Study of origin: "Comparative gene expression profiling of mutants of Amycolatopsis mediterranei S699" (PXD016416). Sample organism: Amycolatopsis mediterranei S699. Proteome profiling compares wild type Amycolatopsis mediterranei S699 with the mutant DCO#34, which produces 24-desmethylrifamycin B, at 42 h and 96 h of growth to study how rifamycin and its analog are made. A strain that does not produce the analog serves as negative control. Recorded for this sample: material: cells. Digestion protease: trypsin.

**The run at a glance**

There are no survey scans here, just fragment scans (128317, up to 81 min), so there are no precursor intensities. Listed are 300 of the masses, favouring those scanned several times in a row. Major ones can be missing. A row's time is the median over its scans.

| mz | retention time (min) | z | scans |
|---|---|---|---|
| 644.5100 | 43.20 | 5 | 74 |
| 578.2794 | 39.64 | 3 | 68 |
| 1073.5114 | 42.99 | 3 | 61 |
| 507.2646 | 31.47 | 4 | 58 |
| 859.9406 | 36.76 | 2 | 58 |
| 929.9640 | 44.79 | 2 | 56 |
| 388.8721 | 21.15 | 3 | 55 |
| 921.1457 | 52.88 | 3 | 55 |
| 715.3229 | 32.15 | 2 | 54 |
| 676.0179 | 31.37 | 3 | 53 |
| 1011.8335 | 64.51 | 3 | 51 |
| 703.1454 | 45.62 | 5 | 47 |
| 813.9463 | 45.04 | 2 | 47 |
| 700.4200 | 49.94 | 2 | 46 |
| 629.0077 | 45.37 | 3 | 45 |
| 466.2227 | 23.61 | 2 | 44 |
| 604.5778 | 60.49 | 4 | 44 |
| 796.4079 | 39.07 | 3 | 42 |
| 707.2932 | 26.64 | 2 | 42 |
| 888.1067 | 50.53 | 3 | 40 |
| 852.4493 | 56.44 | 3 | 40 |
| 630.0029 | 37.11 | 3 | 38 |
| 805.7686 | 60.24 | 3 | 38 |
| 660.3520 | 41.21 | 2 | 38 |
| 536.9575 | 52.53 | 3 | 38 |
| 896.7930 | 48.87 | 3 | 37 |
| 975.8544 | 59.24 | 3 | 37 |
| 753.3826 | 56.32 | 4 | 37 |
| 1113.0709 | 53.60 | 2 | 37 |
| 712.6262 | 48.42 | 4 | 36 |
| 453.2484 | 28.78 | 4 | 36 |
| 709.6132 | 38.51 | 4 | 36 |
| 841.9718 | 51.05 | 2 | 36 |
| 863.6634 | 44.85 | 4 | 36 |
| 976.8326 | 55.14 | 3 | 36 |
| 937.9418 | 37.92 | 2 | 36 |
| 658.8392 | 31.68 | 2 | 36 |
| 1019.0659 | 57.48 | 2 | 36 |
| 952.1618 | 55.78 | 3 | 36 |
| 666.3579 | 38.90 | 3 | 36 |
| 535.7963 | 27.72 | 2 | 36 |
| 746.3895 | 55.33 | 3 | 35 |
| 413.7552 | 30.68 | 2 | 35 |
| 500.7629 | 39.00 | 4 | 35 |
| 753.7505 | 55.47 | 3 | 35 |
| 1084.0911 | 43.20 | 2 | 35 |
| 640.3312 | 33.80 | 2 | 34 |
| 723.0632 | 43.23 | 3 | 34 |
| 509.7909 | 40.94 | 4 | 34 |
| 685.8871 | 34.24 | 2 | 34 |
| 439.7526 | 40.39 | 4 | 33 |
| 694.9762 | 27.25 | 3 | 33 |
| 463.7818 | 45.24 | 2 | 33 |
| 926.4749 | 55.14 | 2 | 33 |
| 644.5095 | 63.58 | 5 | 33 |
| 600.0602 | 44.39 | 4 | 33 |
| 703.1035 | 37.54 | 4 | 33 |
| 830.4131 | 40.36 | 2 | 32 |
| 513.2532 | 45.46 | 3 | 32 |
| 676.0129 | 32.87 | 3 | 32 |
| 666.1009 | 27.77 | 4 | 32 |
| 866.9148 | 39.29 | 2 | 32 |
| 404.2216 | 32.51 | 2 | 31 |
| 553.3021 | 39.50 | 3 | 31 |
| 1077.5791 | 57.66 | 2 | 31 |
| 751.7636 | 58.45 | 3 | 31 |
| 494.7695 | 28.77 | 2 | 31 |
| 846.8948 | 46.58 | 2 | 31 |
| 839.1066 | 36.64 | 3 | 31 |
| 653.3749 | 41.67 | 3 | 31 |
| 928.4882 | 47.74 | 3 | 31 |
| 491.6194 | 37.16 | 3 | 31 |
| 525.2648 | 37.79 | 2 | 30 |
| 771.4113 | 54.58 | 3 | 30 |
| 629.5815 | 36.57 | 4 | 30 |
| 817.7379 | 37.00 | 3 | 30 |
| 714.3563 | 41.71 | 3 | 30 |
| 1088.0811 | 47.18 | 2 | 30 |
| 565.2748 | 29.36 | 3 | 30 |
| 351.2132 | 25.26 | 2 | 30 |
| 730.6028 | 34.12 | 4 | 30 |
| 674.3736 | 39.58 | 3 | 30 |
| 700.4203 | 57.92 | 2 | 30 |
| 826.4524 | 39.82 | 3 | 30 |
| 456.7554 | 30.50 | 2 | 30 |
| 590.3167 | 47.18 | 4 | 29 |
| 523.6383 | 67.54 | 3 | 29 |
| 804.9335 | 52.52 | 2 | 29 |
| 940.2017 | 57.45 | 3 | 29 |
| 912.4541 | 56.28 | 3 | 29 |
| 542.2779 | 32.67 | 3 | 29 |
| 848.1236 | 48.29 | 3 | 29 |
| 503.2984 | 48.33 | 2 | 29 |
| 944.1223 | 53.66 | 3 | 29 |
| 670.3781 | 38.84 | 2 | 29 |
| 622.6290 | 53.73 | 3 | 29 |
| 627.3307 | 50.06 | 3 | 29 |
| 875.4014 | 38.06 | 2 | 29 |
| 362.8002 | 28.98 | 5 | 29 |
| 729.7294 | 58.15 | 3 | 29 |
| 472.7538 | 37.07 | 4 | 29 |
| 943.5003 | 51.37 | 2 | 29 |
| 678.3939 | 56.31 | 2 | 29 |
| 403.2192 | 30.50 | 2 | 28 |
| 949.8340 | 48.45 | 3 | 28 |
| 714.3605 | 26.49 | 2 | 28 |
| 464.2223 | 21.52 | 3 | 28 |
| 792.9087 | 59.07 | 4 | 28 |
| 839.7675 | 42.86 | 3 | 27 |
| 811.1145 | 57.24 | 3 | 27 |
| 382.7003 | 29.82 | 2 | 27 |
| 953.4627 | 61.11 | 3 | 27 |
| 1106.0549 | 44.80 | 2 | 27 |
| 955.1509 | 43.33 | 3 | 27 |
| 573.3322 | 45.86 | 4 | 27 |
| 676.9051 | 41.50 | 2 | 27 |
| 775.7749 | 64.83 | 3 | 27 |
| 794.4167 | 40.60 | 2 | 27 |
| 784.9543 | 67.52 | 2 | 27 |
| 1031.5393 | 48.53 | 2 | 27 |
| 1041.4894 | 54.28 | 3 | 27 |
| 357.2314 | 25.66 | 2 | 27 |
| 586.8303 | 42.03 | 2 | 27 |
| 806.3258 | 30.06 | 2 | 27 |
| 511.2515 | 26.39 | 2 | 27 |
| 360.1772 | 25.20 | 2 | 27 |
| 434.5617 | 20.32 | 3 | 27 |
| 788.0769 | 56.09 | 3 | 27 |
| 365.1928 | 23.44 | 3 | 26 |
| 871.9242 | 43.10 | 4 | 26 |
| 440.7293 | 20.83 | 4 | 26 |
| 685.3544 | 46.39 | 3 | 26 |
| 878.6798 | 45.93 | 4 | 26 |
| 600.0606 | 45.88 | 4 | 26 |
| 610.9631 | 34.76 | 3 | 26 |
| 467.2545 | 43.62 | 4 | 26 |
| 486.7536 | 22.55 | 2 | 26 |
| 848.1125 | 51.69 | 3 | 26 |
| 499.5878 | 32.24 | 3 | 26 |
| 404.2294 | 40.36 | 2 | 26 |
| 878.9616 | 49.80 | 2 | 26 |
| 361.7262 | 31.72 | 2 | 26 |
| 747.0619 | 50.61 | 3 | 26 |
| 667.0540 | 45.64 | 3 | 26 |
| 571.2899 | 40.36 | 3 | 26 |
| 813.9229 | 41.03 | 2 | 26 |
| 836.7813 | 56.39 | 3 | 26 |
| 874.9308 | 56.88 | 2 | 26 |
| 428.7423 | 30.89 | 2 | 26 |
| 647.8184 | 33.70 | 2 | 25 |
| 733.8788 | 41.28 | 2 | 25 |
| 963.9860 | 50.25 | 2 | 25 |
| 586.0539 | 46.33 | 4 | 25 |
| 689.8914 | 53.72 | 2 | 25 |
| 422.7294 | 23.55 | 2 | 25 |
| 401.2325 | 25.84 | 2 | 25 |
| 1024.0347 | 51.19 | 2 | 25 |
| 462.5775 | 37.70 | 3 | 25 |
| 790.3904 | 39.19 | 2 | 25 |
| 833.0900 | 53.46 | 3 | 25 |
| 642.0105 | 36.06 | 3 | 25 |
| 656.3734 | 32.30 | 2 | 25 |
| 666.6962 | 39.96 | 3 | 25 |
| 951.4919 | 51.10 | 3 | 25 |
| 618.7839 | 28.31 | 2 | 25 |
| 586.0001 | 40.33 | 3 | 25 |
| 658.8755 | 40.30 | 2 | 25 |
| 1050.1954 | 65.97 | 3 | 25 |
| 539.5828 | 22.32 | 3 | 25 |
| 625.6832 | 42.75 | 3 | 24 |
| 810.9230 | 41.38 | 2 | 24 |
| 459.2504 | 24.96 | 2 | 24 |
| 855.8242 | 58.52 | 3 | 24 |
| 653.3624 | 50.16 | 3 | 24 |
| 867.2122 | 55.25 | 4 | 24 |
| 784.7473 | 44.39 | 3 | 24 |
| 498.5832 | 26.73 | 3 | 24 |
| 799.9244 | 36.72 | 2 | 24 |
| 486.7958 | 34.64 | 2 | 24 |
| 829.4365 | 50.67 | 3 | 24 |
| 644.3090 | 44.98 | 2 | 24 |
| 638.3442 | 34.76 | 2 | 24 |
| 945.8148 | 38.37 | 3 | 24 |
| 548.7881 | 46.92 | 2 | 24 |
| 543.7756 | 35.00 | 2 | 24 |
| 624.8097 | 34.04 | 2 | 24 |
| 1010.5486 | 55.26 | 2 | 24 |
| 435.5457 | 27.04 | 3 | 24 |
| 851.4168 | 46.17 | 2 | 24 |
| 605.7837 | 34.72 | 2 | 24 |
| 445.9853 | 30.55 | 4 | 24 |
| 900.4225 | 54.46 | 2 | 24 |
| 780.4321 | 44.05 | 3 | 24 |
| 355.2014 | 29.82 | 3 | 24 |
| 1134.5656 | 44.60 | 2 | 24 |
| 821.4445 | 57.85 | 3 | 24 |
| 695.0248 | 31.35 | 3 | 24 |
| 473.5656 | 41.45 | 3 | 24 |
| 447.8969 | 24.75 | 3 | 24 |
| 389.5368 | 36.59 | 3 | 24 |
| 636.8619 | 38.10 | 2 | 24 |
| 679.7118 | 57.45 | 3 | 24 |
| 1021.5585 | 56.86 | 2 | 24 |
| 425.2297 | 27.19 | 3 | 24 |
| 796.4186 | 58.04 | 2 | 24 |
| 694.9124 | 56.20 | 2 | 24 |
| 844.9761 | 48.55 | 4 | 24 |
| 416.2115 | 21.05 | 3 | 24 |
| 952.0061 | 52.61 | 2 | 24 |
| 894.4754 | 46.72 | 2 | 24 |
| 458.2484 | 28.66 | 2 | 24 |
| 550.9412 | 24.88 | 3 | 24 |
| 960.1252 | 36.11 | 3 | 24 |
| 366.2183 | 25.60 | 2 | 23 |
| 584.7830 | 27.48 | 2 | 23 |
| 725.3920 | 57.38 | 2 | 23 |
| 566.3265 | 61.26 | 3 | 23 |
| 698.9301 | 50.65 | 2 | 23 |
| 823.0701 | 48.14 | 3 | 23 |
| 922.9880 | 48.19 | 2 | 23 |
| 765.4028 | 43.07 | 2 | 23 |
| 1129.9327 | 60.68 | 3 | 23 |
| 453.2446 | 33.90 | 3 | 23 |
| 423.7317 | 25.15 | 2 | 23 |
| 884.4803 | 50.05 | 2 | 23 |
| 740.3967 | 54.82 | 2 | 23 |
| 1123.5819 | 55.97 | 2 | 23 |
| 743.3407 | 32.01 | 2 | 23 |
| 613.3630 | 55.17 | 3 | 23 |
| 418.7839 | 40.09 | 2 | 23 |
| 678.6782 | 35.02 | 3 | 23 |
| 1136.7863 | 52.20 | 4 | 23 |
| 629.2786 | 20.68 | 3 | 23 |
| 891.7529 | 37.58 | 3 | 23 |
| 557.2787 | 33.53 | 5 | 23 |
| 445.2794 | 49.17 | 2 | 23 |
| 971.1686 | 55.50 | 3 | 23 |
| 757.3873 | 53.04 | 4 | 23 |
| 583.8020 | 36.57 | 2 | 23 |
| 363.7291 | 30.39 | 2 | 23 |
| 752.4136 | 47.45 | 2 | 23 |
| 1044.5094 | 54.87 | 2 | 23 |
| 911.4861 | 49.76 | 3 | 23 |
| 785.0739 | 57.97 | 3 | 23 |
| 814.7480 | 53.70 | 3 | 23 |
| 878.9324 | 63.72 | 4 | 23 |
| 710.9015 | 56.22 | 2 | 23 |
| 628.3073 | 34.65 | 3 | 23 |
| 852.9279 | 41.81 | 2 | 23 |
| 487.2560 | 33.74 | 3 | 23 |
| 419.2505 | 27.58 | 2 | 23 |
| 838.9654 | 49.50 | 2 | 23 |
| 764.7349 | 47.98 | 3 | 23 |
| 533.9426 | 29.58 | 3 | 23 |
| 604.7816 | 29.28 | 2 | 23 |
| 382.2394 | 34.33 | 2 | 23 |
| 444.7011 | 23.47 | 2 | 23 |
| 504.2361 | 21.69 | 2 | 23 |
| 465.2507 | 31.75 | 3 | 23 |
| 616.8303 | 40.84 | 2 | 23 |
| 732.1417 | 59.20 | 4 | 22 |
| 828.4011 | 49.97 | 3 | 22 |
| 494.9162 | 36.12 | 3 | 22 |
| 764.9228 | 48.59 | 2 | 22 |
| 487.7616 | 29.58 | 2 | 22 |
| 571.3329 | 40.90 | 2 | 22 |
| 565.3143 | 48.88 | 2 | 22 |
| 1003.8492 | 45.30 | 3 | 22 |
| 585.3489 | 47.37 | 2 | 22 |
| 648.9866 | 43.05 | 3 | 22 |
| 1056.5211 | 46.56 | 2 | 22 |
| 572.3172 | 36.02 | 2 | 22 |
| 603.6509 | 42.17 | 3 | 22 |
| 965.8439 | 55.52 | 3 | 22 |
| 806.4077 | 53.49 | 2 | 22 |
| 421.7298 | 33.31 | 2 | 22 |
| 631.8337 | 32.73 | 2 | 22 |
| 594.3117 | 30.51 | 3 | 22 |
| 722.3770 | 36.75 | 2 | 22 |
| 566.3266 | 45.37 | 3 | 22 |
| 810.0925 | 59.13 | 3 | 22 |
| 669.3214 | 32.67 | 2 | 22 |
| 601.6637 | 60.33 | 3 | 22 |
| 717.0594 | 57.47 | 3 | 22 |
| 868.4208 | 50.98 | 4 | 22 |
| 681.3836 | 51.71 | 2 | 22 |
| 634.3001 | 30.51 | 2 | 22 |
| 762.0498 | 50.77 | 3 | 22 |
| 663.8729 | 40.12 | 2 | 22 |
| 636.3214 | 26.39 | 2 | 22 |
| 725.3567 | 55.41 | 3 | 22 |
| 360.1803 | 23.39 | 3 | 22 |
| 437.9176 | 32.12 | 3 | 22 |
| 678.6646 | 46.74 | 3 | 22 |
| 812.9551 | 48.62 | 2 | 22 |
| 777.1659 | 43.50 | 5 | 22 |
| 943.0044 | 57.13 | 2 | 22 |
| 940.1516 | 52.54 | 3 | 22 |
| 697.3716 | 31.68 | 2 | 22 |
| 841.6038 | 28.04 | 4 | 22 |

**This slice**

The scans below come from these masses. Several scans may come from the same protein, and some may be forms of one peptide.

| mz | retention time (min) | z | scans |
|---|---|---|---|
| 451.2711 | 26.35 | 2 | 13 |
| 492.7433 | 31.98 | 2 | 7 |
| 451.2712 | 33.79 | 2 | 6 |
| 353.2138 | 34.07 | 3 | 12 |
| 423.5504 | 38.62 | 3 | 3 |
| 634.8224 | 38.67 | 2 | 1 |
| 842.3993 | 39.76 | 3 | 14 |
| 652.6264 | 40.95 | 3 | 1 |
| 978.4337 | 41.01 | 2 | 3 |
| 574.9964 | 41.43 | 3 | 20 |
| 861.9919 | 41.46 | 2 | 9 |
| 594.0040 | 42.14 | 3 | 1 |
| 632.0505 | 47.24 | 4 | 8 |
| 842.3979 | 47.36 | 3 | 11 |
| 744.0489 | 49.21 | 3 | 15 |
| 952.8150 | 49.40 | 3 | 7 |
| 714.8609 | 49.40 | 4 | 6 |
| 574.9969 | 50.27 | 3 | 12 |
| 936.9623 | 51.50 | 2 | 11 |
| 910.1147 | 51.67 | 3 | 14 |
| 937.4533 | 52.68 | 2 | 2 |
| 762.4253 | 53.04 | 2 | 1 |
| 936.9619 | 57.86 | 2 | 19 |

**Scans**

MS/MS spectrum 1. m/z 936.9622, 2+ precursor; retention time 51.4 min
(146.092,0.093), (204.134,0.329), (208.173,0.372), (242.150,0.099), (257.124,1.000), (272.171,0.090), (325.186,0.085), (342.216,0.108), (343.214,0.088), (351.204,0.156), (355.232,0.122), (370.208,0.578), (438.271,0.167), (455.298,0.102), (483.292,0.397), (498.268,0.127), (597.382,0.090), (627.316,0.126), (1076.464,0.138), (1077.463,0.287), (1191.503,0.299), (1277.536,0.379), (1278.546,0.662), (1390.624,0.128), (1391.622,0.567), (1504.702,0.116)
Proposed sequence: GAQLLLSNGGGYDEFFGK
Posterior probability: 0.99
Not ruled out: none
Ions assigned: 204.134 y2; 242.150 QL internal; 257.124 b3; 351.204 y3; 355.232 QLL internal; 370.208 b4; 455.298 a5; 483.292 b5; 498.268 y4; 627.316 y5; 1076.464 y10; 1277.536 y12; 1390.624 y13; 1504.702 b15-H2O

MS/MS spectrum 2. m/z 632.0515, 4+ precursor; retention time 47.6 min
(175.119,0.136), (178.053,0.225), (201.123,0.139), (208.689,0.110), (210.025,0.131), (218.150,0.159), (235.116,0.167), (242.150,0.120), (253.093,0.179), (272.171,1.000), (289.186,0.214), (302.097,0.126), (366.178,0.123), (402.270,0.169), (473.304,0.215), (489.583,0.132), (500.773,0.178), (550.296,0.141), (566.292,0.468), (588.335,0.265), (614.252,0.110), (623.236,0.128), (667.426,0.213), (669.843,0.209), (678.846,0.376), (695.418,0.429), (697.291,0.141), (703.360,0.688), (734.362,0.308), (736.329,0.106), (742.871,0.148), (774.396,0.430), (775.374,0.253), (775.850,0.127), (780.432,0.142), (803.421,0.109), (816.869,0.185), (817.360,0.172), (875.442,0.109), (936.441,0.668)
Proposed sequence: SIIHDPSADPHSYETTADDALAAK
Posterior probability: 0.90
Not ruled out: none
Ions assigned: 201.123 b2; 218.150 y2; 289.186 y3; 302.097 ADD internal; 366.178 IHD internal; 402.270 y4; 473.304 y5; 566.292 b5; 588.335 y6; 614.252 PHSYE internal; 703.360 y7; 774.396 y8; 816.869 b15-H2O++; 875.442 y9; 936.441 b9

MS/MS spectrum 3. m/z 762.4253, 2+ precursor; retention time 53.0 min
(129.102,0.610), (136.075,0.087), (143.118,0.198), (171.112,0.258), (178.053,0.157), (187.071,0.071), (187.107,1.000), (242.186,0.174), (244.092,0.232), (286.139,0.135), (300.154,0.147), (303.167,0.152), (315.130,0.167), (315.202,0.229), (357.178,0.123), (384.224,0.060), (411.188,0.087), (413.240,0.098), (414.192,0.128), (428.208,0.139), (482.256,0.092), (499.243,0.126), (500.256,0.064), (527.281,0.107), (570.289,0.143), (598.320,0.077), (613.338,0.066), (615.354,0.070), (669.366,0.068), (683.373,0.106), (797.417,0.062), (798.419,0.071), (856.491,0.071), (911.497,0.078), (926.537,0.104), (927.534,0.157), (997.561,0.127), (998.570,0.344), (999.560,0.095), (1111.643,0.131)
Proposed sequence: VADQLAAQLGELKPA
Posterior probability: 0.99
Not ruled out: none
Ions assigned: 143.118 a2; 171.112 b2; 187.107 y2; 286.139 b3; 300.154 LGE internal; 315.130 ADQ internal; 315.202 y3; 357.178 DQL internal; 384.224 QLAA internal; 413.240 LGEL internal; 414.192 b4; 527.281 b5; 598.320 b6; 669.366 b7; 797.417 b8; 926.537 y9; 997.561 y10

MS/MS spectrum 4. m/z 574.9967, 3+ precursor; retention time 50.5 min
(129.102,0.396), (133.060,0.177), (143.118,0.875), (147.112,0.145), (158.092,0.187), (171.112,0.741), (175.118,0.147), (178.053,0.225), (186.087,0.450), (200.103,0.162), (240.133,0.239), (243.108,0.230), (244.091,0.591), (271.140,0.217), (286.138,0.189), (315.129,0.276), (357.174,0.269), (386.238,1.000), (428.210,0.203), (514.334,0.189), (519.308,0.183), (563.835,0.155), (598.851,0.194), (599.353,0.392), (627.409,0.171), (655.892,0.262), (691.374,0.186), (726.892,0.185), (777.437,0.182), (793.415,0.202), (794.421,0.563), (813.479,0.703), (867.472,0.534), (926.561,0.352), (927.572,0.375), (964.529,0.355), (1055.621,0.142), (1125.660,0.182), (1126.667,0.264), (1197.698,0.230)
Relative to scan 3, this peptide measures about 199.13 Da heavier. The peaks in common include scan 3's b2 and b3. Shifted by that mass: that scan's y2 to 386.238 (y4 here), y3 to 514.334 (y5 here), y9 to 1125.660 (y11 here).
Proposed sequence: VADQLAAQLGELKPAAK
Posterior probability: 0.99
Not ruled out: none
Ions assigned: 129.102 y1-H2O; 143.118 a2; 147.112 y1; 171.112 b2; 240.133 PAA internal; 271.140 AAQ internal; 286.138 b3; 315.129 ADQ internal; 357.174 DQL internal; 386.238 y4; 428.210 ADQL internal; 514.334 y5; 598.851 y12++; 813.479 y8; 926.561 y9; 927.572 y9 isotope; 1125.660 y11

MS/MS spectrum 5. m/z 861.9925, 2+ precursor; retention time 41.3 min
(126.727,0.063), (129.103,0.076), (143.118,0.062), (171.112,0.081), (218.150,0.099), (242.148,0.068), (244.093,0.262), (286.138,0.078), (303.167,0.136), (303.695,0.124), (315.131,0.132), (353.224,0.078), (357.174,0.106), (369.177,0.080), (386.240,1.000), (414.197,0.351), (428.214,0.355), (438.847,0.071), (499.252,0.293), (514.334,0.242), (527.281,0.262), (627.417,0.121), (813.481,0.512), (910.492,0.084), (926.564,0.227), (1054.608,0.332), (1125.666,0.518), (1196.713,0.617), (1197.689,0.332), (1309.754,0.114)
Same neutral mass as scan 4, in a different charge state, but 9 min earlier. The peaks in common include that scan's b2, b3, y4, y5, y8, y9 and y11.
Proposed sequence: VADQLAAQLGELKPAAK
Posterior probability: 0.99
Not ruled out: none
Ions assigned: 129.103 y1-H2O; 143.118 a2; 171.112 b2; 218.150 y2; 242.148 QL internal; 244.093 DQ internal; 286.138 b3; 315.131 ADQ internal; 357.174 DQL internal; 386.240 y4; 414.197 b4; 428.214 ADQL internal; 514.334 y5; 527.281 b5; 627.417 y6; 813.481 y8; 910.492 b9; 926.564 y9; 1125.666 y11

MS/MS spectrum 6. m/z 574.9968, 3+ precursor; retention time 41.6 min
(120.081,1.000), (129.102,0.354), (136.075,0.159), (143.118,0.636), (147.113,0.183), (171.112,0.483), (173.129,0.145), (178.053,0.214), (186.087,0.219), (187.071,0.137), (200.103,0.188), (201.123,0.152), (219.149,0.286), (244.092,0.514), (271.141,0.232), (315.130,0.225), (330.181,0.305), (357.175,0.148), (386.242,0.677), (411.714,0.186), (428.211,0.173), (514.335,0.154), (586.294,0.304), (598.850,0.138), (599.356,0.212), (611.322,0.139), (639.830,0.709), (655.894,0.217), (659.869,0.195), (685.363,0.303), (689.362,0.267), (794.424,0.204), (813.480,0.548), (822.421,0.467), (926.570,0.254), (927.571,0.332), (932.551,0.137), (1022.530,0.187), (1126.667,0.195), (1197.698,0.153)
The same precursor as scan 4, but 9 min earlier. Shared peaks include that scan's b2, y1, y4, y5, y8, y9 and y12++.
Proposed sequence: VADQLAAQLGELKPAAK
Posterior probability: 0.90
Not ruled out: none
Ions assigned: 129.102 y1-H2O; 143.118 a2; 147.113 y1; 171.112 b2; 201.123 y2-NH3; 271.141 AAQ internal; 315.130 ADQ internal; 357.175 DQL internal; 386.242 y4; 428.211 ADQL internal; 514.335 y5; 598.850 y12++; 813.480 y8; 926.570 y9
Another precursor seems to contribute: LSFVGGAASLHVAEGGPR/3 at m/z 575.64, with 586.294 y6; 685.363 y7; 822.421 y8; 1022.530 y10

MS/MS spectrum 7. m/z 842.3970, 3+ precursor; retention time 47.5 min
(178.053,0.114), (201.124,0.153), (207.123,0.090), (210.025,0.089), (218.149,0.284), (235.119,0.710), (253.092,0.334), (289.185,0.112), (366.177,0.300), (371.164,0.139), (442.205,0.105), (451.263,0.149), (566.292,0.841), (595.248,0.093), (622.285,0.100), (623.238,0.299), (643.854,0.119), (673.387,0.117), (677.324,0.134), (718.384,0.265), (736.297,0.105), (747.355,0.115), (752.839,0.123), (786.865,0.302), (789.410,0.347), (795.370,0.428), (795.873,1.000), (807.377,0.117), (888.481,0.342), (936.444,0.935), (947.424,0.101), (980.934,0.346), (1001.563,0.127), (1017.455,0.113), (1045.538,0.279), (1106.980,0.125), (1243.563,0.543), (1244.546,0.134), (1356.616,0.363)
Same neutral mass as scan 2, in a different charge state and at about the same time. The peaks in common include scan 2's b2, b5, b9, y2 and y3.
Proposed sequence: SIIHDPSADPHSYETTADDALAAK
Posterior probability: 0.90
Not ruled out: none
Ions assigned: 201.124 b2; 218.149 y2; 289.185 y3; 366.177 IHD internal; 451.263 b4; 566.292 b5; 786.865 y15-NH3++; 795.370 y15++; 936.444 b9

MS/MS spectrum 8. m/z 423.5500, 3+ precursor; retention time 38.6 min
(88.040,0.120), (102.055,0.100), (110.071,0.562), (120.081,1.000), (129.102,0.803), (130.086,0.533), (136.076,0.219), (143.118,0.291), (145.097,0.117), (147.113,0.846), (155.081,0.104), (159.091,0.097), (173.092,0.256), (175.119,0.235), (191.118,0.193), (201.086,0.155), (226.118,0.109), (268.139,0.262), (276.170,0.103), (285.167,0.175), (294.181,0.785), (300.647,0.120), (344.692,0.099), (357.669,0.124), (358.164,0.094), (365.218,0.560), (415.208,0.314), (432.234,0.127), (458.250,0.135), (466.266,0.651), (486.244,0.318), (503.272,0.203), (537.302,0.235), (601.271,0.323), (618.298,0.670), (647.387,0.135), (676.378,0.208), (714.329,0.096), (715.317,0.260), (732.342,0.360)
Proposed sequence: QRFADNATAFK
Posterior probability: 0.99
Not ruled out: none
Ions assigned: 88.040 immonium D; 120.081 immonium F; 129.102 y1-H2O; 130.086 y1-NH3; 145.097 AT-CO internal; 147.113 y1; 155.081 AT-H2O internal; 173.092 AT internal; 268.139 b2-NH3; 276.170 y2-H2O; 285.167 b2; 294.181 y2; 300.647 b5-H2O++; 357.669 b6-H2O++; 358.164 b6-NH3++; 365.218 y3; 415.208 b3-NH3; 432.234 b3; 466.266 y4; 486.244 b4-NH3; 503.272 b4; 537.302 y5; 601.271 b5-NH3; 618.298 b5; 714.329 b6-H2O; 715.317 b6-NH3; 732.342 b6

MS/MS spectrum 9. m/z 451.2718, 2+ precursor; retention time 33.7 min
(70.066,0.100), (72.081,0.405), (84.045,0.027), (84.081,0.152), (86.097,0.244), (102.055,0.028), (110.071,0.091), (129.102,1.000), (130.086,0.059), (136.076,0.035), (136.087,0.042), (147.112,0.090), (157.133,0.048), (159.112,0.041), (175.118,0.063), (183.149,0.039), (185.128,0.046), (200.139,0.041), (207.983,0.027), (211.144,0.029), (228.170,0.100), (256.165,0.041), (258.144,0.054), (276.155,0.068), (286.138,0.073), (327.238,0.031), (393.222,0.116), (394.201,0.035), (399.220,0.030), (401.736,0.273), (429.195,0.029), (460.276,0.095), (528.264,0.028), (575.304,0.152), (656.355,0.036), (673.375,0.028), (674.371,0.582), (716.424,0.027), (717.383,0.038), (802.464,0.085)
Proposed sequence: VKVDALEK
Posterior probability: 0.99
Not ruled out: none
Ions assigned: 72.081 immonium V; 84.045 immonium E-H2O; 84.081 immonium K-NH3; 86.097 immonium L/I; 102.055 immonium E; 129.102 y1-H2O; 130.086 y1-NH3; 147.112 y1; 157.133 AL-CO internal; 185.128 AL internal; 211.144 b2-NH3; 228.170 b2; 258.144 y2-H2O; 276.155 y2; 286.138 VDA internal; 327.238 b3; 393.222 y7-NH3++; 399.220 VDAL internal; 401.736 y7++; 429.195 DALE internal; 460.276 y4; 575.304 y5; 656.355 y6-H2O; 674.371 y6; 802.464 y7

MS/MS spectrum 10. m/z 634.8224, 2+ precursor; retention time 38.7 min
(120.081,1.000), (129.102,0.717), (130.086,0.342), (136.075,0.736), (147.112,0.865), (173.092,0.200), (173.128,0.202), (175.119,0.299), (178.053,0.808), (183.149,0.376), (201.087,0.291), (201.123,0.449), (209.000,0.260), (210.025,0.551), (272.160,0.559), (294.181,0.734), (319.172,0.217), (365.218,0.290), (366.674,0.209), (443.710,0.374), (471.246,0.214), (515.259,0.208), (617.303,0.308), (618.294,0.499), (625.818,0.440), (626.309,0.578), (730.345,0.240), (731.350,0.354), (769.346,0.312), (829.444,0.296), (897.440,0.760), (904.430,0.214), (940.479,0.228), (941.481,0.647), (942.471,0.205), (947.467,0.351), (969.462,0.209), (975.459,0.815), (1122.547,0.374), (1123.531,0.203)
The same neutral mass as scan 8, at another charge and at about the same time. Shared peaks include that scan's b5, y1, y2 and y3.
Proposed sequence: QRFADNATAFK
Posterior probability: 0.99
Not ruled out: none
Ions assigned: 120.081 immonium F; 129.102 y1-H2O; 130.086 y1-NH3; 147.112 y1; 173.092 AT internal; 294.181 y2; 365.218 y3; 366.674 b6++; 443.710 b8-H2O++; 618.294 b5; 625.818 parent-H2O++; 626.309 parent-NH3++; 904.430 b8; 947.467 a9; 975.459 b9; 1122.547 b10

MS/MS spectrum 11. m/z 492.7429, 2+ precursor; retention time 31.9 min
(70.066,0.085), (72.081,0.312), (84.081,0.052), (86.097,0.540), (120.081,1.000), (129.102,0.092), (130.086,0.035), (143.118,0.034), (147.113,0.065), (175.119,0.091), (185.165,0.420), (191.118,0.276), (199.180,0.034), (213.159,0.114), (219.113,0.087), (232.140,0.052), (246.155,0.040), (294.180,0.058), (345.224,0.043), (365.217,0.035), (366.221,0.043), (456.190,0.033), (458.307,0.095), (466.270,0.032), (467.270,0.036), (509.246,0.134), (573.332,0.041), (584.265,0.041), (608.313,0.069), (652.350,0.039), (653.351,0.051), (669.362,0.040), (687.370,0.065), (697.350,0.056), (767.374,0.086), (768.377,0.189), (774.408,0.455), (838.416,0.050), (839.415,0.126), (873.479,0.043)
Against scan 8, this peptide measures about 284.16 Da lighter. The peaks in common include scan 8's y1, y2, y3 and y4. Moved by the same mass: scan 8's b4 to 219.113 (b2 here).
Proposed sequence: FADNATAFK
Posterior probability: 0.99
Not ruled out: none
Ions assigned: 84.081 immonium K-NH3; 120.081 immonium F; 129.102 y1-H2O; 130.086 y1-NH3; 147.113 y1; 191.118 a2; 219.113 b2; 294.180 y2; 365.217 y3; 466.270 y4

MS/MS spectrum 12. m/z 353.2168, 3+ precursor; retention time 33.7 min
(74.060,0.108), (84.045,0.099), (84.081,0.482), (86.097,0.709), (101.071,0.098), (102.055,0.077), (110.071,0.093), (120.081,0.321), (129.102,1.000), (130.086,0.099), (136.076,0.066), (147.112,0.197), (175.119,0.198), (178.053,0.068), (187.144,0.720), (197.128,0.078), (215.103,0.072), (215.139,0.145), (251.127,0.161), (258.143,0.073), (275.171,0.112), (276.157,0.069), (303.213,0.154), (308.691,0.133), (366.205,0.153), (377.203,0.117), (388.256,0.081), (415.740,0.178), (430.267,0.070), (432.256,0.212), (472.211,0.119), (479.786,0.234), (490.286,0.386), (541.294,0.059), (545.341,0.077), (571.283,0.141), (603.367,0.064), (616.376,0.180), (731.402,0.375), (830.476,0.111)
Compared with scan 9, the neutral mass is about 156.10 Da heavier. Shifted by that mass: that scan's y1 to 303.213 (y2 here), y2 to 432.256 (y3 here), y4 to 616.376 (y5 here), y5 to 731.402 (y6 here), y6 to 830.476 (y7 here).
Proposed sequence: VKVDALEKR
Posterior probability: 0.99
Not ruled out: none
Ions assigned: 84.045 immonium E-H2O; 84.081 immonium K-NH3; 86.097 immonium L/I; 102.055 immonium E; 175.119 y1; 303.213 y2; 308.691 y5++; 366.205 y6++; 415.740 y7++; 432.256 y3; 479.786 y8++; 545.341 y4; 616.376 y5; 731.402 y6; 830.476 y7
Another precursor seems to contribute: DREAVVIGAK/3 at m/z 353.20, with 147.112 y1; 275.171 y3; 388.256 y4; 472.211 b4; 571.283 b5

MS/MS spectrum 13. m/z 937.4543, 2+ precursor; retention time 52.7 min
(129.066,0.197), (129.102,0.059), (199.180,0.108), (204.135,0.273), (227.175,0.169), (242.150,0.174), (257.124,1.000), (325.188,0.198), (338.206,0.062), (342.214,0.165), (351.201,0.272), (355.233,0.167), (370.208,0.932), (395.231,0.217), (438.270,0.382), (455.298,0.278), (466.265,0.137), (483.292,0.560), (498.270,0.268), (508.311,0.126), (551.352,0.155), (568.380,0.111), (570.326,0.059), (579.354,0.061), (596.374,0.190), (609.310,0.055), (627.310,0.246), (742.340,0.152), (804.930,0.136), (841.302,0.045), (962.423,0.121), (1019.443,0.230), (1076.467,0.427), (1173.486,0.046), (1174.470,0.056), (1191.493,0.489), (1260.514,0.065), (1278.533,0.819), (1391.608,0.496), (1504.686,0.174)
Against scan 1, the neutral mass is about 0.98 Da heavier. Recurring here: scan 1's b3, b4, b5, y2, y3, y4, y5 and y10. Shifted by that mass: scan 1's y12 to 1278.533, y13 to 1391.608.
Proposed sequence: GAQLLLSN(+0.98)GGGYDEFFGK
Posterior probability: 0.99
Not ruled out: none
Ions assigned: 129.066 b2; 129.102 y1-H2O; 199.180 LL-CO internal; 204.135 y2; 227.175 LL internal; 242.150 QL internal; 257.124 b3; 342.214 a4; 351.201 y3; 355.233 QLL internal; 370.208 b4; 455.298 a5; 466.265 b5-NH3; 483.292 b5; 498.270 y4; 568.380 a6; 579.354 b6-NH3; 596.374 b6; 627.310 y5; 742.340 y6; 962.423 y8; 1019.443 y9; 1076.467 y10; 1173.486 y11-H2O; 1174.470 y11-NH3; 1191.493 y11; 1260.514 y12-H2O; 1278.533 y12; 1391.608 y13; 1504.686 y14

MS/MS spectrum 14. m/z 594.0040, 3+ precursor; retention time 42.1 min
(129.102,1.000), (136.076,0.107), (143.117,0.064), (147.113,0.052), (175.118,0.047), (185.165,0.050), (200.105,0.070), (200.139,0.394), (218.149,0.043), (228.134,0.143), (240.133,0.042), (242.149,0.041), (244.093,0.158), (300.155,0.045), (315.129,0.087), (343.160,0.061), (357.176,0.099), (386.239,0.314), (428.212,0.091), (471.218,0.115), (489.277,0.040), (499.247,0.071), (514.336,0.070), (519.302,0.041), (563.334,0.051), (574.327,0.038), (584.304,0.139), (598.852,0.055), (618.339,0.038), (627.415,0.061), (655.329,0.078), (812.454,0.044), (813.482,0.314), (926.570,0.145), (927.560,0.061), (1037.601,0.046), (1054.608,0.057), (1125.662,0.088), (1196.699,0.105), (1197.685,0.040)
Relative to scan 5, the neutral mass is about 57.02 Da heavier. Shared peaks include scan 5's y2, y4, y5, y6, y8, y9 and y11. Moved by the same mass: that scan's b2 to 228.134, b3 to 343.160, b4 to 471.218, b5 to 584.304.
Proposed sequence: (+57.02)-VADQLAAQLGELKPAAK
Posterior probability: 0.85
Not ruled out: none
Ions assigned: 129.102 a1; 147.113 y1; 200.105 AQ internal; 200.139 a2; 218.149 y2; 228.134 b2; 240.133 PAA internal; 242.149 QL internal; 244.093 DQ internal; 300.155 LGE internal; 315.129 ADQ internal; 343.160 b3; 357.176 DQL internal; 386.239 y4; 428.212 ADQL internal; 471.218 b4; 514.336 y5; 519.302 y10-NH3++; 563.334 y11++; 584.304 b5; 598.852 y12++; 627.415 y6; 812.454 y16++; 813.482 y8; 926.570 y9; 1037.601 y10-NH3; 1125.662 y11; 1196.699 y12

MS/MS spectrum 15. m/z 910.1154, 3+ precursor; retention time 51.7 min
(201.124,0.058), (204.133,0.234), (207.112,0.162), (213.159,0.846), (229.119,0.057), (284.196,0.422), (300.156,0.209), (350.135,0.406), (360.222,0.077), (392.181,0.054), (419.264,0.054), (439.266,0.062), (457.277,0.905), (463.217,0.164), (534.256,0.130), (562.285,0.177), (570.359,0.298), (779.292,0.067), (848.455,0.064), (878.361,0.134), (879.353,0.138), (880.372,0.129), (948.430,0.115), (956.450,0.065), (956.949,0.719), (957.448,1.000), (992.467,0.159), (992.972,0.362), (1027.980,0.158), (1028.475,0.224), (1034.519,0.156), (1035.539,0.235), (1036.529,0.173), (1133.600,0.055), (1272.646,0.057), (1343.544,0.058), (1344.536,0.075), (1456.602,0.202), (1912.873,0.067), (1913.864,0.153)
Proposed sequence: LVAYDIAAPGDENEHVWYDLPGVGK
Posterior probability: 0.90
Not ruled out: none
Ions assigned: 204.133 y2; 213.159 b2; 284.196 b3; 300.156 DIA internal; 350.135 AYD internal; 360.222 y4; 392.181 YDI internal; 457.277 y5; 463.217 AYDI internal; 562.285 b5; 570.359 y6; 848.455 y8; 956.450 y17++; 1034.519 y9; 1133.600 y10

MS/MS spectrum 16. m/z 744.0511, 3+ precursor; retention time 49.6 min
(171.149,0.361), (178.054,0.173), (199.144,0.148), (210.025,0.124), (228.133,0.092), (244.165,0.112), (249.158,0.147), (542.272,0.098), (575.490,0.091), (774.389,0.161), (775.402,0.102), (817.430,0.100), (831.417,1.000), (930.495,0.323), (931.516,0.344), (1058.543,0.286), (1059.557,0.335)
Proposed sequence: VVASTDVWGSVAGAVGGENVEVK
Posterior probability: 0.60
Not ruled out: none
Ions assigned: 171.149 a2; 199.144 b2; 228.133 VAG internal; 774.389 y7; 831.417 y8; 930.495 y9; 1058.543 y11

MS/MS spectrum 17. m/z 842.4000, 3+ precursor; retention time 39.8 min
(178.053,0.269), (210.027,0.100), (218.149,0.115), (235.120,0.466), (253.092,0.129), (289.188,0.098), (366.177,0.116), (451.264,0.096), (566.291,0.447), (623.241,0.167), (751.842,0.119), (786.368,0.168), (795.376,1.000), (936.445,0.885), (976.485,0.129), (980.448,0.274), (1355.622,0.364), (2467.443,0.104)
Same neutral mass as scan 2, in a different charge state, but 8 min earlier. Shared peaks include that scan's b5, b9, y2 and y3.
Proposed sequence: SIIHDPSADPHSYETTADDALAAK
Posterior probability: 0.90
Not ruled out: none
Ions assigned: 218.149 y2; 235.120 PH internal; 253.092 HD internal; 289.188 y3; 366.177 IHD internal; 451.264 b4; 566.291 b5; 786.368 y15-H2O++; 795.376 y15++; 936.445 b9; 976.485 y10; 980.448 y19++; 1355.622 y13

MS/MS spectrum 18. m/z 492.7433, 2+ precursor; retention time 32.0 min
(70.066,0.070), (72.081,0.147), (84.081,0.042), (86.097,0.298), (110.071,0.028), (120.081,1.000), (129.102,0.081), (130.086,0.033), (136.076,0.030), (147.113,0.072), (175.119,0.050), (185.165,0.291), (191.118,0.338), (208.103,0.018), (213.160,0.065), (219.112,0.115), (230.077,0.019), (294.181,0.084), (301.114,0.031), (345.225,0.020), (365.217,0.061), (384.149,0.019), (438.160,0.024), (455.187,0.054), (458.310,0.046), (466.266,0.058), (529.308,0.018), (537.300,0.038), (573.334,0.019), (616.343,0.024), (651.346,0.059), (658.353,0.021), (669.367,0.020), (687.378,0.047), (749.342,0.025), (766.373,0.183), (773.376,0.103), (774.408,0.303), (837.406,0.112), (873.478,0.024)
Same precursor as scan 11 and at about the same time. The peaks in common include that scan's b2, y1, y2, y3 and y4.
Proposed sequence: FADNATAFK
Posterior probability: 0.99
Not ruled out: none
Ions assigned: 84.081 immonium K-NH3; 120.081 immonium F; 129.102 y1-H2O; 130.086 y1-NH3; 147.113 y1; 191.118 a2; 219.112 b2; 230.077 DN internal; 294.181 y2; 301.114 ADN internal; 365.217 y3; 466.266 y4; 537.300 y5; 651.346 y6; 749.342 y7-NH3; 766.373 y7; 837.406 y8

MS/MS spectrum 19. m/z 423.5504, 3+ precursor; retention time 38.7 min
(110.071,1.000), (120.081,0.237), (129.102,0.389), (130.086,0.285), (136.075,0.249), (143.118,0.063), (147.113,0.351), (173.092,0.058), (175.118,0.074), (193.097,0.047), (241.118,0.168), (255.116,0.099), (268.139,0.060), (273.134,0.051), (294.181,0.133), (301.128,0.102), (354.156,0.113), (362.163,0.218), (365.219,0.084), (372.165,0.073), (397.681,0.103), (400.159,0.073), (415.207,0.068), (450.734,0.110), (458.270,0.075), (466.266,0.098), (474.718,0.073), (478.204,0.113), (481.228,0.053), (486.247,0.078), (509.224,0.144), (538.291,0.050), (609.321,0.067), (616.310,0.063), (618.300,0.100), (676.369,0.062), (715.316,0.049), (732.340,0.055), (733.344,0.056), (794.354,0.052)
Same neutral mass as scan 10, in a different charge state and at about the same time. Shared peaks include that scan's b5, y1, y2 and y3.
Proposed sequence: QRFADNATAFK
Posterior probability: 0.99
Not ruled out: none
Ions assigned: 120.081 immonium F; 129.102 y1-H2O; 130.086 y1-NH3; 147.113 y1; 268.139 b2-NH3; 294.181 y2; 365.219 y3; 415.207 b3-NH3; 466.266 y4; 486.247 b4-NH3; 618.300 b5; 715.316 b6-NH3; 732.340 b6
Another precursor seems to contribute: HYAHVDAPGHADYIK/4 at m/z 424.21, with 301.128 b2; 372.165 b3; 509.224 b4; 538.291 y4; 609.321 y5; 794.354 b7

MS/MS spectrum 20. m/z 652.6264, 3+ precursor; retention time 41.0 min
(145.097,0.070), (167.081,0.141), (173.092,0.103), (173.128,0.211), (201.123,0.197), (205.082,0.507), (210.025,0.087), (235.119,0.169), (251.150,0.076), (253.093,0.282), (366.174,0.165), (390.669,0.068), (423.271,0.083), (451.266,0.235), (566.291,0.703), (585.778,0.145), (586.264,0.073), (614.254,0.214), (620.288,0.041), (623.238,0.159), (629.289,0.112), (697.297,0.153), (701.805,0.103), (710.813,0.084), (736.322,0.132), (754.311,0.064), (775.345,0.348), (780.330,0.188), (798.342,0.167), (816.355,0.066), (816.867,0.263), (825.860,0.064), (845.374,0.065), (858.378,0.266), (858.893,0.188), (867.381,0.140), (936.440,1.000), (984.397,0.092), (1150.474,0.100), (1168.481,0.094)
Relative to scan 7, this peptide measures about 569.31 Da lighter. Recurring here: scan 7's b2, b4, b5 and b9.
Proposed sequence: SIIHDPSADPHSYETTAD
Posterior probability: 0.99
Not ruled out: none
Ions assigned: 145.097 TA-CO internal; 173.092 TA internal; 173.128 a2; 201.123 b2; 205.082 y2; 235.119 PH internal; 251.150 IH internal; 253.093 HD internal; 366.174 IHD internal; 423.271 a4; 451.266 b4; 566.291 b5; 585.778 b11++; 614.254 PHSYE internal; 620.288 b12-H2O++; 629.289 b12++; 775.345 b14++; 816.867 b15-H2O++; 825.860 b15++; 867.381 b16-H2O++; 936.440 b9

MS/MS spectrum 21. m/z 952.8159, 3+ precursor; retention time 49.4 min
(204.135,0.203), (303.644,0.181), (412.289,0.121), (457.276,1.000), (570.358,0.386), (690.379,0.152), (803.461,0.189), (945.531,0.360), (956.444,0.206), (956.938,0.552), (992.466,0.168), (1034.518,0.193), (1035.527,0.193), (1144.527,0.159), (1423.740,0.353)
Relative to scan 15, the neutral mass is about 128.10 Da heavier. Recurring here: that scan's y2, y5, y6, y9 and y17++. Moved by the same mass: that scan's b3 to 412.289 (b4 here), b5 to 690.379 (b6 here).
Proposed sequence: KLVAYDIAAPGDENEHVWYDLPGVGK
Posterior probability: 0.90
Not ruled out: none
Ions assigned: 204.135 y2; 412.289 b4; 457.276 y5; 570.358 y6; 690.379 b6; 803.461 b7; 945.531 b9; 956.444 y17++; 1034.518 y9; 1035.527 y9 isotope

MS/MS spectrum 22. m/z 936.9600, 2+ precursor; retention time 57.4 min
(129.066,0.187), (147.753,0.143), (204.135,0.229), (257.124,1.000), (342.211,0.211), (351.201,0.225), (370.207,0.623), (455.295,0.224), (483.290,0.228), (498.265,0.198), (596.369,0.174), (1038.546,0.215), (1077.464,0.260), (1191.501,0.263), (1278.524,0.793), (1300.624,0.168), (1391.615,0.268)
Same precursor as scan 1, but 6 min later. Recurring here: that scan's b3, b4, b5, y2, y3 and y4.
Proposed sequence: GAQLLLSNGGGYDEFFGK
Posterior probability: 0.90
Not ruled out: none
Ions assigned: 129.066 b2; 204.135 y2; 257.124 b3; 342.211 a4; 351.201 y3; 370.207 b4; 455.295 a5; 483.290 b5; 498.265 y4; 596.369 b6

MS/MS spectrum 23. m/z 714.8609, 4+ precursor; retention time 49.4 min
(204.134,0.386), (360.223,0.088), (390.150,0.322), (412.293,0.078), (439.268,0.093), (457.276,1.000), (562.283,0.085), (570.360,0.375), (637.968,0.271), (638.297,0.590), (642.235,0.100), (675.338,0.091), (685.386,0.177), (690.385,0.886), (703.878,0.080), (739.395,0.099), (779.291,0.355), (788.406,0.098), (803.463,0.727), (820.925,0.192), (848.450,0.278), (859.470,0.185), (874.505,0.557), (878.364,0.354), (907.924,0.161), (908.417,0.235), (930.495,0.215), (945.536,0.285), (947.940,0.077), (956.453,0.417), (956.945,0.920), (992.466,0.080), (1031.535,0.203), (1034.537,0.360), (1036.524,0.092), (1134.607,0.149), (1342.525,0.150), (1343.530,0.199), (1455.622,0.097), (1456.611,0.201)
The same neutral mass as scan 21, in a different charge state and at about the same time. The peaks in common include that scan's b6, b7, b9, y2, y5, y6, y9 and y17++.
Proposed sequence: KLVAYDIAAPGDENEHVWYDLPGVGK
Posterior probability: 0.99
Not ruled out: none
Ions assigned: 204.134 y2; 360.223 y4; 412.293 b4; 457.276 y5; 570.360 y6; 637.968 y17+++; 638.297 y17+++ isotope; 642.235 PGDENE internal; 685.386 y7; 690.385 b6; 803.463 b7; 848.450 y8; 874.505 b8; 907.924 y16++; 945.536 b9; 947.940 y17-NH3++; 956.453 y17++; 1034.537 y9

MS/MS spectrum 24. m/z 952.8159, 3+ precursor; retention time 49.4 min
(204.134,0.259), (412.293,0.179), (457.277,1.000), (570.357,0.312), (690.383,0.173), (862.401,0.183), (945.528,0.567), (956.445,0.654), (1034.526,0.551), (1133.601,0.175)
The same precursor as scan 21 and at about the same time. Recurring here: that scan's b4, b6, b9, y2, y5, y6, y9 and y17++.
Proposed sequence: KLVAYDIAAPGDENEHVWYDLPGVGK
Posterior probability: 0.90
Not ruled out: none
Ions assigned: 204.134 y2; 412.293 b4; 457.277 y5; 570.357 y6; 690.383 b6; 862.401 b16++; 945.528 b9; 956.445 y17++; 1034.526 y9; 1133.601 y10

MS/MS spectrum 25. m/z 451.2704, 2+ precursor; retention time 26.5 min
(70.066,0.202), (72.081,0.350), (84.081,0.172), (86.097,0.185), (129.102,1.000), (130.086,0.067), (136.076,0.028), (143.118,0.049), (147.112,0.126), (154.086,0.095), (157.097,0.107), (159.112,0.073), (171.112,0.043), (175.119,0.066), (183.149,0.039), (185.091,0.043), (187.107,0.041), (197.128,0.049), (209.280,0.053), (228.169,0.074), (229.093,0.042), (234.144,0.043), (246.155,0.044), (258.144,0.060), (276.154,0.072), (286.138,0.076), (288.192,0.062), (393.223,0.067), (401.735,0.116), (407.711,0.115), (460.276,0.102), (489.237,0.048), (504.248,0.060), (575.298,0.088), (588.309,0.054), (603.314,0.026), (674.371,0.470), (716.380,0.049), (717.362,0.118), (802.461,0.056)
The same precursor as scan 9, but 7 min earlier. Recurring here: scan 9's b2, y1, y2, y4, y5, y6, y7 and y7++.
Proposed sequence: VKVDALEK
Posterior probability: 0.99
Not ruled out: none
Ions assigned: 72.081 immonium V; 84.081 immonium K-NH3; 86.097 immonium L/I; 129.102 y1-H2O; 130.086 y1-NH3; 147.112 y1; 228.169 b2; 258.144 y2-H2O; 276.154 y2; 286.138 VDA internal; 393.223 y7-NH3++; 401.735 y7++; 460.276 y4; 575.298 y5; 674.371 y6; 802.461 y7

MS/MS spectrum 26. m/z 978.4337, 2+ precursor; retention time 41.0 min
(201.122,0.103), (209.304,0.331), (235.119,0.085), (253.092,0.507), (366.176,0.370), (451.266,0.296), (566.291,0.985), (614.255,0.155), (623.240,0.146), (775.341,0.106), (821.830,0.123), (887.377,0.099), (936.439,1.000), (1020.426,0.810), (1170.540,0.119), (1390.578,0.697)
Same neutral mass as scan 20, in a different charge state and at about the same time. Shared peaks include that scan's b2, b4, b5, b9 and b14++.
Proposed sequence: SIIHDPSADPHSYETTAD
Posterior probability: 0.90
Not ruled out: none
Ions assigned: 201.122 b2; 235.119 PH internal; 253.092 HD internal; 366.176 IHD internal; 451.266 b4; 566.291 b5; 614.255 PHSYE internal; 775.341 b14++; 821.830 y15++; 936.439 b9; 1020.426 y9; 1170.540 b11; 1390.578 y13

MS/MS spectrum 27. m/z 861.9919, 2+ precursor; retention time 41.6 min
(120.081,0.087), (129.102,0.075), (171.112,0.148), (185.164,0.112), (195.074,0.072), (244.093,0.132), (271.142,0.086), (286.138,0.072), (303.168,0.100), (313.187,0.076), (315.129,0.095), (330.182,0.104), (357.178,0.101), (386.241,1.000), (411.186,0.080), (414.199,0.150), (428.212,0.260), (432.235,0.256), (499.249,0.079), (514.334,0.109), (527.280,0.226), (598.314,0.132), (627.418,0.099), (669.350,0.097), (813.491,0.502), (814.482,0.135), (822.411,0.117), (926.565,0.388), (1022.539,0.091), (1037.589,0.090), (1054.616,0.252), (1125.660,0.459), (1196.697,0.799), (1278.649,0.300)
The same neutral mass as scan 6, in a different charge state and at about the same time. The peaks in common include that scan's b2, y4, y5, y8 and y9.
Proposed sequence: VADQLAAQLGELKPAAK
Posterior probability: 0.99
Not ruled out: none
Ions assigned: 129.102 y1-H2O; 171.112 b2; 244.093 DQ internal; 271.142 AAQ internal; 286.138 b3; 313.187 QLA internal; 315.129 ADQ internal; 357.178 DQL internal; 386.241 y4; 414.199 b4; 428.212 ADQL internal; 514.334 y5; 527.280 b5; 598.314 b6; 627.418 y6; 669.350 b7; 813.491 y8; 926.565 y9; 1037.589 y10-NH3; 1054.616 y10; 1125.660 y11; 1196.697 y12

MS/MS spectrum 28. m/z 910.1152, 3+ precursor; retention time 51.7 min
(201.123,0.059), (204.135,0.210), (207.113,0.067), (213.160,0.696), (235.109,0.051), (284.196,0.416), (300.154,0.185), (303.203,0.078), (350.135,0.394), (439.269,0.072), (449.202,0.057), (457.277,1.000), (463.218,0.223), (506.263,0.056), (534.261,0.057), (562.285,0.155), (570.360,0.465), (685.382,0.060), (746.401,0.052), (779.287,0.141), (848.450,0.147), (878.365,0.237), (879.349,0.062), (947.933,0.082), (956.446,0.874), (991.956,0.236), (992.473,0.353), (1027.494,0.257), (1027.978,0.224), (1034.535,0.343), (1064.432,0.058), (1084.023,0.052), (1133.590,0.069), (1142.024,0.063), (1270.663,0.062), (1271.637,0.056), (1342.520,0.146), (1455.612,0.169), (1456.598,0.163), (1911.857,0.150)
Same precursor as scan 15 and at about the same time. Shared peaks include scan 15's b5, y2, y5, y6, y8, y9, y10 and y17++.
Proposed sequence: LVAYDIAAPGDENEHVWYDLPGVGK
Posterior probability: 0.99
Not ruled out: none
Ions assigned: 204.135 y2; 207.113 AY-CO internal; 213.160 b2; 235.109 AY internal; 284.196 b3; 300.154 DIA internal; 303.203 y3; 350.135 AYD internal; 449.202 VAYD internal; 457.277 y5; 463.218 AYDI internal; 562.285 b5; 570.360 y6; 685.382 y7; 746.401 b7; 848.450 y8; 947.933 y17-NH3++; 956.446 y17++; 991.956 y18++; 1027.494 y19++; 1034.535 y9; 1084.023 y20++; 1133.590 y10; 1270.663 y11; 1911.857 y17

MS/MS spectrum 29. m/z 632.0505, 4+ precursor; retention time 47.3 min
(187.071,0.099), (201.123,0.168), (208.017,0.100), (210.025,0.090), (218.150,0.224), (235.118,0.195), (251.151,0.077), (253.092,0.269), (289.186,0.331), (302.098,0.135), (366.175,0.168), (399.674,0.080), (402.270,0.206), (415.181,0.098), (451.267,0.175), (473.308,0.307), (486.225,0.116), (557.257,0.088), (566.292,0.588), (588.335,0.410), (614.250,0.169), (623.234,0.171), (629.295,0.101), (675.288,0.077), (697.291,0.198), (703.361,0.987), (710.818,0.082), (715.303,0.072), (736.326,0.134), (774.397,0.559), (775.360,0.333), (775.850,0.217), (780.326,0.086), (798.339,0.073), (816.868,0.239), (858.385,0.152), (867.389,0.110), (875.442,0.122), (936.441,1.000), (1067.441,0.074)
Same neutral mass as scan 7, at another charge and at about the same time. Recurring here: that scan's b2, b4, b5, b9, y2 and y3.
Proposed sequence: SIIHDPSADPHSYETTADDALAAK
Posterior probability: 0.99
Not ruled out: none
Ions assigned: 187.071 AD internal; 201.123 b2; 218.150 y2; 235.118 PH internal; 251.151 IH internal; 253.092 HD internal; 289.186 y3; 302.098 ADD internal; 366.175 IHD internal; 402.270 y4; 415.181 DDAL internal; 451.267 b4; 473.308 y5; 566.292 b5; 588.335 y6; 629.295 b12++; 703.361 y7; 715.303 PHSYET internal; 774.397 y8; 816.868 b15-H2O++; 867.389 b16-H2O++; 875.442 y9; 936.441 b9

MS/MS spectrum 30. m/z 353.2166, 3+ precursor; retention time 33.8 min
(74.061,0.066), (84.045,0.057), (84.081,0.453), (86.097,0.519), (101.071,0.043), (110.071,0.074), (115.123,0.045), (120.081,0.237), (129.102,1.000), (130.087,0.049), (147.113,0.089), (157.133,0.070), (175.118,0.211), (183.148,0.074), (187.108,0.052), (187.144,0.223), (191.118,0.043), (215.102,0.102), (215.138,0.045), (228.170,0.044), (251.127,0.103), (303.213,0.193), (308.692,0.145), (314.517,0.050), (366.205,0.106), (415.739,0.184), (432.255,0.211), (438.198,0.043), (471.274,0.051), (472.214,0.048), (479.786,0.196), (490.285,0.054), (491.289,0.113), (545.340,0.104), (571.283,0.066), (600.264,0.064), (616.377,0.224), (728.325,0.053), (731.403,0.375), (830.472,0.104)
The same precursor as scan 12 and at about the same time. The peaks in common include that scan's y4, y5, y5++, y6, y6++, y7, y7++ and y8++.
Proposed sequence: VKVDALEKR
Posterior probability: 0.99
Not ruled out: none
Ions assigned: 84.045 immonium E-H2O; 84.081 immonium K-NH3; 86.097 immonium L/I; 175.118 y1; 187.108 VD-CO internal; 215.102 VD internal; 228.170 b2; 303.213 y2; 308.692 y5++; 366.205 y6++; 415.739 y7++; 432.255 y3; 471.274 y8-NH3++; 479.786 y8++; 545.340 y4; 616.377 y5; 731.403 y6; 830.472 y7

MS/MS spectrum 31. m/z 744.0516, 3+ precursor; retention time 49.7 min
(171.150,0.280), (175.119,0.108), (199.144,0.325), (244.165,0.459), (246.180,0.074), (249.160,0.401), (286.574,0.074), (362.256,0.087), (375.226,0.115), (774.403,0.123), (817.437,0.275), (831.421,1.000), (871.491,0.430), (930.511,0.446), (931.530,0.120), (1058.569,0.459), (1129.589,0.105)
Proposed sequence: VVASTDVWGSVAGAVGGENVEVK
Posterior probability: 0.90
Not ruled out: none
Ions assigned: 171.150 a2; 199.144 b2; 246.180 y2; 375.226 y3; 774.403 y7; 831.421 y8; 1058.569 y11; 1129.589 y12

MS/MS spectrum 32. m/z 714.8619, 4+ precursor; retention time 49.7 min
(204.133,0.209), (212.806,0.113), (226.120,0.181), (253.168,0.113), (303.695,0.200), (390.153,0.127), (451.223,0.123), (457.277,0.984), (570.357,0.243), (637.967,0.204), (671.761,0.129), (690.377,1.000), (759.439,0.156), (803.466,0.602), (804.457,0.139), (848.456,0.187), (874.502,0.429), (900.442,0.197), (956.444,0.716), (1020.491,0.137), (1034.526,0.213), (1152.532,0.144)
Same precursor as scan 23 and at about the same time. The peaks in common include scan 23's b8, y2, y5, y6, y8, y9, y17++ and y17+++.
Proposed sequence: KLVAYDIAAPGDENEHVWYDLPGVGK
Posterior probability: 0.90
Not ruled out: none
Ions assigned: 204.133 y2; 226.120 APG internal; 457.277 y5; 570.357 y6; 637.967 y17+++; 690.377 b6; 803.466 b7; 848.456 y8; 874.502 b8; 956.444 y17++; 1034.526 y9

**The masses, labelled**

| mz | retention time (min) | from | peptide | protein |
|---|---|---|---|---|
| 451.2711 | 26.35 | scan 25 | VKVDALEK | Metal ABC transporter periplasmic protein (A0A9R0UDR5) |
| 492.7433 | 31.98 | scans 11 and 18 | FADNATAFK | Metal ABC transporter periplasmic protein (A0A9R0UDR5) |
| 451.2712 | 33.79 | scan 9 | VKVDALEK | Metal ABC transporter periplasmic protein (A0A9R0UDR5) |
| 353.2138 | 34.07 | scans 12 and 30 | VKVDALEKR | Metal ABC transporter periplasmic protein (A0A9R0UDR5) |
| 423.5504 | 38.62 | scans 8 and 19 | QRFADNATAFK | Metal ABC transporter periplasmic protein (A0A9R0UDR5) |
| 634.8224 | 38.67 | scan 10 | QRFADNATAFK | Metal ABC transporter periplasmic protein (A0A9R0UDR5) |
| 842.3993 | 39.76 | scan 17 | SIIHDPSADPHSYETTADDALAAK | Metal ABC transporter periplasmic protein (A0A9R0UDR5) |
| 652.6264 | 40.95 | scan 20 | SIIHDPSADPHSYETTAD | Metal ABC transporter periplasmic protein (A0A9R0UDR5) |
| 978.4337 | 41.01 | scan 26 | SIIHDPSADPHSYETTAD | Metal ABC transporter periplasmic protein (A0A9R0UDR5) |
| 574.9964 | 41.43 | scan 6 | VADQLAAQLGELKPAAK | Metal ABC transporter periplasmic protein (A0A9R0UDR5) |
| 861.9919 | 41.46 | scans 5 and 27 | VADQLAAQLGELKPAAK | Metal ABC transporter periplasmic protein (A0A9R0UDR5) |
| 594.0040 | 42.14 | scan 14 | (+57.02)-VADQLAAQLGELKPAAK | Metal ABC transporter periplasmic protein (A0A9R0UDR5) |
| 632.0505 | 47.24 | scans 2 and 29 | SIIHDPSADPHSYETTADDALAAK | Metal ABC transporter periplasmic protein (A0A9R0UDR5) |
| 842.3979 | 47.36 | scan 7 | SIIHDPSADPHSYETTADDALAAK | Metal ABC transporter periplasmic protein (A0A9R0UDR5) |
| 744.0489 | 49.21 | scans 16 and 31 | VVASTDVWGSVAGAVGGENVEVK | Metal ABC transporter periplasmic protein (A0A9R0UDR5) |
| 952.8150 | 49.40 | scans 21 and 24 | KLVAYDIAAPGDENEHVWYDLPGVGK | Metal ABC transporter periplasmic protein (A0A9R0UDR5) |
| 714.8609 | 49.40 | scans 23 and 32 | KLVAYDIAAPGDENEHVWYDLPGVGK | Metal ABC transporter periplasmic protein (A0A9R0UDR5) |
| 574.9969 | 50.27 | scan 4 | VADQLAAQLGELKPAAK | Metal ABC transporter periplasmic protein (A0A9R0UDR5) |
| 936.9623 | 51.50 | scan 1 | GAQLLLSNGGGYDEFFGK | Metal ABC transporter periplasmic protein (A0A9R0UDR5) |
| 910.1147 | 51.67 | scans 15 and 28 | LVAYDIAAPGDENEHVWYDLPGVGK | Metal ABC transporter periplasmic protein (A0A9R0UDR5) |
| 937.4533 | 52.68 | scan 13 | GAQLLLSN(+0.98)GGGYDEFFGK | Metal ABC transporter periplasmic protein (A0A9R0UDR5) |
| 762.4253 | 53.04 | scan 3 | VADQLAAQLGELKPA | Metal ABC transporter periplasmic protein (A0A9R0UDR5) |
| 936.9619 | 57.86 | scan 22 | GAQLLLSNGGGYDEFFGK | Metal ABC transporter periplasmic protein (A0A9R0UDR5) |

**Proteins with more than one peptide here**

- Scans 1, 2, 3, 4, 5, 6, 7, 8, 9, 10, 11, 12, 13, 14, 15, 17, 18, 19, 20, 21, 22, 23, 24, 25, 26, 27, 28, 29, 30, 31 and 32: 12 peptides of Metal ABC transporter periplasmic protein (RAM_44635, A0A9R0UDR5). These scans cover residues 46-110 and 120-182 of its 304 residues. Scan 16 may belong here too.